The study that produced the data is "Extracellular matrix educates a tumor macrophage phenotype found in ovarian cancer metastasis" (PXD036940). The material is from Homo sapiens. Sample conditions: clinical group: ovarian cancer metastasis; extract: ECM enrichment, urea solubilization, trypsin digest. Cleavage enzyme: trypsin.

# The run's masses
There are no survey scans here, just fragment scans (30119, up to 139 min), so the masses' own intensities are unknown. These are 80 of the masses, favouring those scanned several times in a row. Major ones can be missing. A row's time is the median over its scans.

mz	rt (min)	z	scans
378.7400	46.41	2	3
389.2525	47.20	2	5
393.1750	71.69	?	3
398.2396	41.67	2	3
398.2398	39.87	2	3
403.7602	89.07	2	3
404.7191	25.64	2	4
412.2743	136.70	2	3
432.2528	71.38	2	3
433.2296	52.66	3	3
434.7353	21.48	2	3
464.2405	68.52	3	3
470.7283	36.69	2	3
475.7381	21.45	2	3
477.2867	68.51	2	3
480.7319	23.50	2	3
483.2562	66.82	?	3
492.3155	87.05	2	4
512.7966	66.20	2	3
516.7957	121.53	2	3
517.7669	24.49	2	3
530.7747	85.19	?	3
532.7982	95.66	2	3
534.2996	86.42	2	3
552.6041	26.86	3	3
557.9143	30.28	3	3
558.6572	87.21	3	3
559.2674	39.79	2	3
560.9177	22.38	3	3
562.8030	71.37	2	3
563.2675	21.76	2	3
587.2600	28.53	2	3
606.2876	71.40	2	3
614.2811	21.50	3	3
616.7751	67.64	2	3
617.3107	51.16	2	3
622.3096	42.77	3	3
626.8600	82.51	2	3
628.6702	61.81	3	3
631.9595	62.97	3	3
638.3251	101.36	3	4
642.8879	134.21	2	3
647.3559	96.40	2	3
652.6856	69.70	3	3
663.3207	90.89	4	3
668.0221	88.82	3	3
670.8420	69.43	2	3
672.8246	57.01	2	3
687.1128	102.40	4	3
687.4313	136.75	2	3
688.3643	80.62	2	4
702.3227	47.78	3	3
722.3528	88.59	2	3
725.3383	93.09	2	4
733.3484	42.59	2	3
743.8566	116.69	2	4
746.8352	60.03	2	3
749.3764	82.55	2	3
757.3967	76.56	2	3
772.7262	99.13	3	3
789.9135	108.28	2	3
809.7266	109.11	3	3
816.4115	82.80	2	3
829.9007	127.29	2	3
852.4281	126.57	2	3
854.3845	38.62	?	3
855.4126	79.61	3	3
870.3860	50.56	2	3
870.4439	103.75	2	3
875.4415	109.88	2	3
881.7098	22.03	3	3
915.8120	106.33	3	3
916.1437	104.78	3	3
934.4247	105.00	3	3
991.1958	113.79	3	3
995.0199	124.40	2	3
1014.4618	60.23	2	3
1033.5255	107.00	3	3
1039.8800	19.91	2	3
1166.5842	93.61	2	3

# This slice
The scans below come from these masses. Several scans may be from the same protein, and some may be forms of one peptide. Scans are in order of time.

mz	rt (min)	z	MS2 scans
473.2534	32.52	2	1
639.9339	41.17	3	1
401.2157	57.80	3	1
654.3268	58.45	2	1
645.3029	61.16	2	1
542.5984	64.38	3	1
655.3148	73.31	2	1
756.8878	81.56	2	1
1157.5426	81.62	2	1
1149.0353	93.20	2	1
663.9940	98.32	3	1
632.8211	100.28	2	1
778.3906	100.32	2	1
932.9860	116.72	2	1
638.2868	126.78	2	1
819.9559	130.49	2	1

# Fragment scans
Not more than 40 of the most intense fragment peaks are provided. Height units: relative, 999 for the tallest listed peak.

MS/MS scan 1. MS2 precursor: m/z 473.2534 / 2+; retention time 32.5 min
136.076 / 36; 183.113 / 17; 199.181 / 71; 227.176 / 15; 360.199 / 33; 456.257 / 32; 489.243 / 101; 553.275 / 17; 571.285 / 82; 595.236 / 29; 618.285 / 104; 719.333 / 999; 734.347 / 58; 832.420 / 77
Hits:
1. LITEEANR 99%
Source protein: Laminin subunit alpha-4 (LAMA4, Q16363)
Fragment assignments: 199.181 [a2] | 227.176 [b2] | 360.199 [y3] | 489.243 [y4] | 618.285 [y5] | 719.333 [y6] | 832.420 [y7]

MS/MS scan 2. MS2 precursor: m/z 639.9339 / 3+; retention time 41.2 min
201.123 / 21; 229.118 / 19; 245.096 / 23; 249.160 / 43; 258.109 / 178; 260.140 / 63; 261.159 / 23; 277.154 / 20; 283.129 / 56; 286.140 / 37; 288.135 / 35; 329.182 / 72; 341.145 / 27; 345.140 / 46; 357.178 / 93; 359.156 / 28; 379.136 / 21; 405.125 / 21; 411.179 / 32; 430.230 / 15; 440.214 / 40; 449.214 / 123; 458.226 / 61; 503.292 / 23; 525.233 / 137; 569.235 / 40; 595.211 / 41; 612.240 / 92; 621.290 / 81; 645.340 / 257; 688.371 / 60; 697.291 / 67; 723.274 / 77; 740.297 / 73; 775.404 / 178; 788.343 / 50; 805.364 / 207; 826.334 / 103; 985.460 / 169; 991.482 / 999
Hits:
1. [Carbamyl]-HSQTDQEPM[Oxidation]C[Carbamidomethyl]PVGMNK 20%
2. [Carbamyl]-HSQTDQEP[Oxidation]MC[Carbamidomethyl]PVGMNK 15%
Too few site-determining ions to place the modification firmly.
Source protein: Collagen alpha-2(IV) chain (COL4A2, P08572), if the peptide is right
Fragment assignments for the leading candidate: 261.159 [y2] | 345.140 [internal-QTD] | 379.136 [b3-17] | 405.125 [internal-PM[Oxidation]C[Carbamidomethyl]] | 449.214 [y4] | 525.233 [y9^2+] | 595.211 [b5-17] | 612.240 [b5] | 645.340 [y6] | 723.274 [b6-17] | 740.297 [b6] | 788.343 [y7-17] | 805.364 [y7] | 985.460 [y9-64]

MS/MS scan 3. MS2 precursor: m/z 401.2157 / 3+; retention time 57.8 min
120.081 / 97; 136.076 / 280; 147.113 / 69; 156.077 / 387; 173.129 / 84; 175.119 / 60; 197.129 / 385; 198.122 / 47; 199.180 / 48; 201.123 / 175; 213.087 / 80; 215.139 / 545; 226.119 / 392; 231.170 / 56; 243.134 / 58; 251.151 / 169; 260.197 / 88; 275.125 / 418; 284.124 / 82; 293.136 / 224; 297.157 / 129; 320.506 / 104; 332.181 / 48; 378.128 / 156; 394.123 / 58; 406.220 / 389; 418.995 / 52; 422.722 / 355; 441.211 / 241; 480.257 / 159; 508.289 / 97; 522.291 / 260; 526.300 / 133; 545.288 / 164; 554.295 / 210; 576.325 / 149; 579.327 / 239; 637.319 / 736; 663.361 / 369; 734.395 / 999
Hits:
1. ELPQASGLLHH 99%
Source protein: Amine oxidase [copper-containing] 3 (AOC3, Q16853)
Fragment assignments: 156.077 [y1] | 198.122 [internal-PQ-28] | 215.139 [a2] | 226.119 [internal-PQ] | 243.134 [b2] | 251.151 [internal-LH] | 275.125 [y2-18] | 293.136 [y2] | 297.157 [internal-PQA] | 320.506 [y9^3+] | 332.181 [y6^2+] | 406.220 [y3] | 422.722 [y8-18^2+] | 441.211 [internal-PQASG] | 480.257 [y9^2+] | 554.295 [internal-PQASGL] | 576.325 [y5] | 663.361 [y6] | 734.395 [y7]

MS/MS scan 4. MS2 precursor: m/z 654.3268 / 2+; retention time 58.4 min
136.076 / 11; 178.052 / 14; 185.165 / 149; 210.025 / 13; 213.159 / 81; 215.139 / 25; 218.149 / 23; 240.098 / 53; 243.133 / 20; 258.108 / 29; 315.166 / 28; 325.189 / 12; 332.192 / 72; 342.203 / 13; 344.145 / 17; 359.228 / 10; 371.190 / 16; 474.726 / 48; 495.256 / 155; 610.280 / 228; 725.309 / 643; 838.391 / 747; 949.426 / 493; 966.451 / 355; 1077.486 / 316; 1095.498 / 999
Hits:
1. VLEQLDDYNAK 99%
Source protein: Laminin subunit alpha-4 (LAMA4, Q16363)
Fragment assignments: 136.076 [Y immonium] | 185.165 [a2] | 213.159 [b2] | 215.139 [internal-LE-28] | 218.149 [y2] | 240.098 [internal-EQ-18] | 243.133 [internal-LE] | 258.108 [internal-EQ] | 315.166 [y3-17] | 332.192 [y3] | 342.203 [b3] | 344.145 [internal-LDD] | 371.190 [internal-LEQ] | 474.726 [y8-18^2+] | 495.256 [y4] | 610.280 [y5] | 725.309 [y6] | 838.391 [y7] | 949.426 [y8-17] | 966.451 [y8] | 1077.486 [y9-18] | 1095.498 [y9]

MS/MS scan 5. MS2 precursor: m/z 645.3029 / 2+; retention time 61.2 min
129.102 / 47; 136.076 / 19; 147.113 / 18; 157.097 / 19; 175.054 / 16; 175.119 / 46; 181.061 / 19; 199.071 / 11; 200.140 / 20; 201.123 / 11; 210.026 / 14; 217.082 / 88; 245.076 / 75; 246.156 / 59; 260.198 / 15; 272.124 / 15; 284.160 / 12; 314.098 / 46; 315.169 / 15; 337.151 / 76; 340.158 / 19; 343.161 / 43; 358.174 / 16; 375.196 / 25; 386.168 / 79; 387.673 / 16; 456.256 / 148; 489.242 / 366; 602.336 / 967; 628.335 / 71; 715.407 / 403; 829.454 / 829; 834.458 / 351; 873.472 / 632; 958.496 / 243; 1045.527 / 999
Hits:
1. DESENLLNQ[Deamidated]AR 95%
Source protein: Laminin subunit alpha-4 (LAMA4, Q16363)
Fragment assignments: 175.119 [y1] | 217.082 [a2] | 245.076 [b2] | 246.156 [y2] | 314.098 [b3-18] | 358.174 [y3-17] | 375.196 [y3] | 489.242 [y4] | 715.407 [y6] | 829.454 [y7] | 958.496 [y8] | 1045.527 [y9]

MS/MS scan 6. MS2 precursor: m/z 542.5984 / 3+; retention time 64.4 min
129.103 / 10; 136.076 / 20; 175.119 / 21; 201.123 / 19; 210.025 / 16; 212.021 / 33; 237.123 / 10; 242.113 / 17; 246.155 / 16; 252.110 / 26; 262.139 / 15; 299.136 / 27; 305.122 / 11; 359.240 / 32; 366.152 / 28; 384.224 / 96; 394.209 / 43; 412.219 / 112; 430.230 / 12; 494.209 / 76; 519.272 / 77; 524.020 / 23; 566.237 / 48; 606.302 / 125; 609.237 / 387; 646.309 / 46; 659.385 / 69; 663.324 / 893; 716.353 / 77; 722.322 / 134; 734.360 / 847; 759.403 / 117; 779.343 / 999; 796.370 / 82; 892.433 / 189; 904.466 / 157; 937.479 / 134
Hits:
1. [Carbamyl]-AHNQDLGLAGSC[Carbamidomethyl]LAR 90%
Source protein: Collagen alpha-2(IV) chain (COL4A2, P08572)
Fragment assignments: 175.119 [y1] | 246.155 [y2] | 252.110 [b2] | 305.122 [b5^2+] | 359.240 [y3] | 366.152 [b3] | 494.209 [b4] | 519.272 [y4] | 606.302 [y5] | 609.237 [b5] | 663.324 [y6] | 716.353 [y7-18] | 722.322 [b6] | 734.360 [y7] | 779.343 [b7] | 892.433 [b8] | 904.466 [y9]

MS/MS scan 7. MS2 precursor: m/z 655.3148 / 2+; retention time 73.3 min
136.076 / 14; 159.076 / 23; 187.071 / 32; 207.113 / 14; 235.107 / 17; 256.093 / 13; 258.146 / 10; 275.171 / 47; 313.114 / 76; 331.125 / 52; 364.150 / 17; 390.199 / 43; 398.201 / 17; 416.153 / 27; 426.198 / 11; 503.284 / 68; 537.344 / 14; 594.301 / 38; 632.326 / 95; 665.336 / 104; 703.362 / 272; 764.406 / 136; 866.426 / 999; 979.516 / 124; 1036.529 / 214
Hits:
1. N[Deamidated]ASGIYAEIDGAK 99%
Source protein: Laminin subunit alpha-4 (LAMA4, Q16363)
Fragment assignments: 136.076 [Y immonium] | 159.076 [a2] | 187.071 [b2] | 207.113 [internal-YA-28] | 235.107 [internal-YA] | 256.093 [b3-18] | 258.146 [y3-17] | 275.171 [y3] | 313.114 [b4-18] | 331.125 [b4] | 364.150 [internal-YAE] | 390.199 [y4] | 426.198 [b5-18] | 503.284 [y5] | 632.326 [y6] | 703.362 [y7] | 866.426 [y8] | 979.516 [y9] | 1036.529 [y10]

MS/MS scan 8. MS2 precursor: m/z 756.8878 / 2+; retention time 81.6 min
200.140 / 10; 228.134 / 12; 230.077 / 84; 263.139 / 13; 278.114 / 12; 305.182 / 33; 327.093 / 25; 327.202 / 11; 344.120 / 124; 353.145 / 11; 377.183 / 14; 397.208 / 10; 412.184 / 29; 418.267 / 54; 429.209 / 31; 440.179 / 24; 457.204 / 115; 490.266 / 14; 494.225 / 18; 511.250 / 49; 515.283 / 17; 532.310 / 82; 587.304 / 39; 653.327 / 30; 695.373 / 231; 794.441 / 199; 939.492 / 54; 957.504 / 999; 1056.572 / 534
Hits:
1. NDNLVYVYNLGTK 99%
Source protein: Laminin subunit alpha-4 (LAMA4, Q16363)
Fragment assignments: 200.140 [internal-NL-28] | 228.134 [internal-NL] | 230.077 [b2] | 263.139 [internal-VY] | 278.114 [internal-YN] | 305.182 [y3] | 327.093 [b3-17] | 327.202 [internal-NLV] | 344.120 [b3] | 377.183 [internal-VYN] | 418.267 [y4] | 429.209 [a4] | 440.179 [b4-17] | 457.204 [b4] | 490.266 [internal-NLVY] | 515.283 [y5-17] | 532.310 [y5] | 695.373 [y6] | 794.441 [y7] | 939.492 [y8-18] | 957.504 [y8] | 1056.572 [y9]

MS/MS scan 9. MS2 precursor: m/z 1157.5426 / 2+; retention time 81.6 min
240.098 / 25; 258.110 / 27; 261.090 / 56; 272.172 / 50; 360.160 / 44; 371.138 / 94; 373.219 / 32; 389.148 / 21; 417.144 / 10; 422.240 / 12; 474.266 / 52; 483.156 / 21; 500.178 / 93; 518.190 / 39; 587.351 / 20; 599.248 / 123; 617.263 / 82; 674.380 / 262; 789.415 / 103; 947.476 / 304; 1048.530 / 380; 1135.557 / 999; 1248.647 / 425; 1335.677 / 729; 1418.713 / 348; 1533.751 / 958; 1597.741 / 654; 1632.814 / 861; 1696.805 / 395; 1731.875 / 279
Hits:
1. EQMEVVN[Deamidated]M[Oxidation]SLSTSADSLTTPR at M+1 80%
2. EQMEVVNM[Oxidation]SLSTSADSLTTPR at M+2 10%
A deamidated peptide is hard to tell from a heavier isotope of the unmodified one.
Source protein: Laminin subunit alpha-4 (LAMA4, Q16363)
Fragment assignments for the leading candidate: 240.098 [b2-18] | 258.110 [b2] | 261.090 [internal-ME] | 272.172 [y2] | 360.160 [internal-MEV] | 371.138 [b3-18] | 373.219 [y3] | 389.148 [b3] | 474.266 [y4] | 500.178 [b4-18] | 518.190 [b4] | 587.351 [y5] | 599.248 [b5-18] | 617.263 [b5] | 674.380 [y6] | 789.415 [y7] | 947.476 [y9] | 1048.530 [y10] | 1135.557 [y11] | 1248.647 [y12] | 1335.677 [y13] | 1418.713 [y14-64] | 1597.741 [y15] | 1632.814 [y16-64] | 1696.805 [y16] | 1731.875 [y17-64]

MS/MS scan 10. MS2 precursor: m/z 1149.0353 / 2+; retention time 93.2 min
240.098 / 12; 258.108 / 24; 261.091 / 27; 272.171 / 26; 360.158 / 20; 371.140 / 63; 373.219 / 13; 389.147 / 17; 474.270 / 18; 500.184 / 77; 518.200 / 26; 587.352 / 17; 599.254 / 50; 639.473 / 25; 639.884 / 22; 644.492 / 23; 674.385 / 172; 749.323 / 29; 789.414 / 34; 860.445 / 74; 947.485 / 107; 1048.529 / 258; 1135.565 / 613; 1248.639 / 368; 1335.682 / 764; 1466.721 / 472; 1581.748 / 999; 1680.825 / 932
Hits:
1. EQMEVVN[Deamidated]MSLSTSADSLTTPR 90%
Source protein: Laminin subunit alpha-4 (LAMA4, Q16363)
Fragment assignments: 240.098 [b2-18] | 258.108 [b2] | 261.091 [internal-ME] | 272.171 [y2] | 360.158 [internal-MEV] | 371.140 [b3-18] | 373.219 [y3] | 389.147 [b3] | 474.270 [y4] | 500.184 [b4-18] | 518.200 [b4] | 587.352 [y5] | 599.254 [b5-18] | 674.385 [y6] | 789.414 [y7] | 860.445 [y8] | 947.485 [y9] | 1048.529 [y10] | 1135.565 [y11] | 1248.639 [y12] | 1335.682 [y13] | 1466.721 [y14] | 1581.748 [y15] | 1680.825 [y16]

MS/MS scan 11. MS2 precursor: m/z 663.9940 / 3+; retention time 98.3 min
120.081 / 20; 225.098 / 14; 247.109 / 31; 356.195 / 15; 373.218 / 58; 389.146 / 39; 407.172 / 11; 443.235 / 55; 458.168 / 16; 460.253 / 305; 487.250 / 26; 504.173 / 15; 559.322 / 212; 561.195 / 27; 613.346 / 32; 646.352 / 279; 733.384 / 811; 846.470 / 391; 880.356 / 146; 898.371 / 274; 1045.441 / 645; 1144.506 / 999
Hits:
1. [Gln->pyro-Glu]-QYNDGLSHFVISSVSPTR 99%
Source protein: Laminin subunit alpha-4 (LAMA4, Q16363)
Fragment assignments: 120.081 [F immonium] | 225.098 [internal-SH] | 247.109 [a2] | 356.195 [y3-17] | 373.218 [y3] | 389.146 [b3] | 460.253 [y4] | 504.173 [b4] | 559.322 [y5] | 561.195 [b5] | 646.352 [y6] | 733.384 [y7] | 846.470 [y8] | 880.356 [b8-18] | 898.371 [b8] | 1045.441 [b9] | 1144.506 [b10]

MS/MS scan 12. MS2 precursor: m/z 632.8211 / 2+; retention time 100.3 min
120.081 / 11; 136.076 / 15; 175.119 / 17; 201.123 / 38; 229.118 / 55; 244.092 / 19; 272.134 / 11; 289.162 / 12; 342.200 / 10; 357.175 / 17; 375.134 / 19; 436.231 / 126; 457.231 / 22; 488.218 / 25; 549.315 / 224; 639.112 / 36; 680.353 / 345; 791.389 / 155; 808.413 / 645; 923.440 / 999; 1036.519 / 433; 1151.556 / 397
Hits:
1. LDIDQMIFNR 99%
Source protein: Amine oxidase [copper-containing] 3 (AOC3, Q16853)
Fragment assignments: 120.081 [F immonium] | 175.119 [y1] | 201.123 [a2] | 229.118 [b2] | 244.092 [internal-DQ] | 272.134 [y2-17] | 289.162 [y2] | 342.200 [b3] | 357.175 [internal-IDQ] | 375.134 [internal-DQM] | 436.231 [y3] | 457.231 [b4] | 488.218 [internal-IDQM] | 549.315 [y4] | 680.353 [y5] | 791.389 [y6-17] | 808.413 [y6] | 923.440 [y7] | 1036.519 [y8] | 1151.556 [y9]

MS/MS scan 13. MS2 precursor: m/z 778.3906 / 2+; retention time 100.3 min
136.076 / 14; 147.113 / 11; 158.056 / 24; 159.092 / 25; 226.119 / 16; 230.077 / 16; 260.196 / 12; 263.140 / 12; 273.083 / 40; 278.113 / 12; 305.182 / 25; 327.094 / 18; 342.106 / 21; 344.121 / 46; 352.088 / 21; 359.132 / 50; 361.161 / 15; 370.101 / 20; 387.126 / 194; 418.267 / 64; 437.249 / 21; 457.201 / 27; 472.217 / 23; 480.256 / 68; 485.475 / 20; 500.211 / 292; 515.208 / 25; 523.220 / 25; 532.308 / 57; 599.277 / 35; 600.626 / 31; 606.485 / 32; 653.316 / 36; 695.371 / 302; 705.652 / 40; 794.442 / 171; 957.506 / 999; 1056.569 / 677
Against scan 8, the neutral mass is about 43.01 Da heavier. Recurring here: that scan's y3, y4, y5, y6, y7, y8 and y9. Moved by the same mass: scan 8's b2 to 273.083, b3 to 387.126, b4 to 500.211.
Hits:
1. [Carbamyl]-NDNLVYVYNLGTK 90%
Source protein: Laminin subunit alpha-4 (LAMA4, Q16363)
Fragment assignments: 136.076 [Y immonium] | 147.113 [y1] | 158.056 [b1] | 230.077 [internal-DN] | 263.140 [internal-VY] | 273.083 [b2] | 278.113 [internal-YN] | 305.182 [y3] | 359.132 [a3] | 370.101 [b3-17] | 387.126 [b3] | 418.267 [y4] | 472.217 [a4] | 500.211 [b4] | 532.308 [y5] | 599.277 [b5] | 695.371 [y6] | 794.442 [y7] | 957.506 [y8] | 1056.569 [y9]

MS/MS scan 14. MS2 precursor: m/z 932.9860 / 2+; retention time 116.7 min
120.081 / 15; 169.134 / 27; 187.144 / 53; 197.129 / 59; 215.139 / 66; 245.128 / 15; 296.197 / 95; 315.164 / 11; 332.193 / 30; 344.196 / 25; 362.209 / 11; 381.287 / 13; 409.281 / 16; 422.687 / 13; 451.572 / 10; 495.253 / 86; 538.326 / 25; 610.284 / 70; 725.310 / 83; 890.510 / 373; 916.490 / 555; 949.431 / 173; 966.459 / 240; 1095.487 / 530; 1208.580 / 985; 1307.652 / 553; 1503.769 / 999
Relative to scan 4, this peptide measures about 557.32 Da heavier. The peaks in common include scan 4's y3, y4, y5, y6, y8 and y9.
Hits:
1. TLFPVVLEQLDDYNAK 99%
Source protein: Laminin subunit alpha-4 (LAMA4, Q16363)
Fragment assignments: 120.081 [F immonium] | 187.144 [a2] | 197.129 [b2-18] | 215.139 [b2] | 245.128 [internal-FP] | 296.197 [internal-PVV] | 315.164 [y3-17] | 332.193 [y3] | 344.196 [b3-18] | 362.209 [b3] | 409.281 [internal-PVVL] | 495.253 [y4] | 538.326 [internal-PVVLE] | 610.284 [y5] | 725.310 [y6] | 949.431 [y8-17] | 966.459 [y8] | 1095.487 [y9] | 1208.580 [y10] | 1307.652 [y11] | 1503.769 [y13]

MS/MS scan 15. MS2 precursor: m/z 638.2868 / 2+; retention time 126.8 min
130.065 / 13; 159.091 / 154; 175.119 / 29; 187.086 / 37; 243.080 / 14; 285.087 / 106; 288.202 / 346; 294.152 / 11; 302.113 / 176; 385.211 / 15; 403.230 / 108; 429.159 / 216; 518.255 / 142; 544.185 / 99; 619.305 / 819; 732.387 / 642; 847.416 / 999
Hits:
1. C[Pyro-carbamidomethyl]VWDLTDDLR 75%
Source protein: Laminin subunit alpha-4 (LAMA4, Q16363), if the peptide is right
Fragment assignments: 159.091 [W immonium] | 175.119 [y1] | 243.080 [b2] | 288.202 [y2] | 302.113 [internal-WD] | 403.230 [y3] | 429.159 [b3] | 518.255 [y4] | 544.185 [b4] | 619.305 [y5] | 732.387 [y6] | 847.416 [y7]

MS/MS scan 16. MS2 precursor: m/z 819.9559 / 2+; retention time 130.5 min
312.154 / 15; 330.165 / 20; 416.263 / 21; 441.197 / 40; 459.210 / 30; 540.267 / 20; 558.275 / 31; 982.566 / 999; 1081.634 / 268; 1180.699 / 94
Hits:
1. N[Deamidated]LTEVVPQLLDQLR 85%
Source protein: Laminin subunit alpha-4 (LAMA4, Q16363)
Fragment assignments: 312.154 [b3-18] | 330.165 [b3] | 416.263 [y3] | 441.197 [b4-18] | 459.210 [b4] | 540.267 [b5-18] | 558.275 [b5] | 982.566 [y8] | 1081.634 [y9] | 1180.699 [y10]

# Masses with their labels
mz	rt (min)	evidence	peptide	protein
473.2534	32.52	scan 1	LITEEANR	LAMA4
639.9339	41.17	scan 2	[Carbamyl]-HSQTDQEPM[Oxidation]C[Carbamidomethyl]PVGMNK (only a guess)	COL4A2, if the peptide is right
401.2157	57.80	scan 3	ELPQASGLLHH	AOC3
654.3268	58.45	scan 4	VLEQLDDYNAK	LAMA4
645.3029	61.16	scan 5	DESENLLNQ[Deamidated]AR	LAMA4
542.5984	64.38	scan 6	[Carbamyl]-AHNQDLGLAGSC[Carbamidomethyl]LAR	COL4A2
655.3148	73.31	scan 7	N[Deamidated]ASGIYAEIDGAK	LAMA4
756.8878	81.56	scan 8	NDNLVYVYNLGTK	LAMA4
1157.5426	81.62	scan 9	EQMEVVN[Deamidated]M[Oxidation]SLSTSADSLTTPR at M+1 (uncertain)	LAMA4
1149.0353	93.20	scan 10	EQMEVVN[Deamidated]MSLSTSADSLTTPR	LAMA4
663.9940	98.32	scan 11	[Gln->pyro-Glu]-QYNDGLSHFVISSVSPTR	LAMA4
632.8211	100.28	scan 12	LDIDQMIFNR	AOC3
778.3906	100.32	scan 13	[Carbamyl]-NDNLVYVYNLGTK	LAMA4
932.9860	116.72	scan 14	TLFPVVLEQLDDYNAK	LAMA4
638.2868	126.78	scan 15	C[Pyro-carbamidomethyl]VWDLTDDLR (uncertain)	LAMA4, if the peptide is right
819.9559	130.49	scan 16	N[Deamidated]LTEVVPQLLDQLR	LAMA4

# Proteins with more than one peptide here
- Scans 1, 4, 5, 7, 8, 9, 10, 11, 13, 14 and 16: 9 peptides of Laminin subunit alpha-4 (LAMA4, Q16363). These scans cover residues 469-484, 525-545, 557-569, 667-677, 736-743, 787-800, 901-913 and 1306-1323 of its 1823 residues. Scan 15 may belong here too.
- Scans 3 and 12: 2 peptides of Amine oxidase [copper-containing] 3 (AOC3, Q16853). These scans cover residues 177-197 of its 763 residues.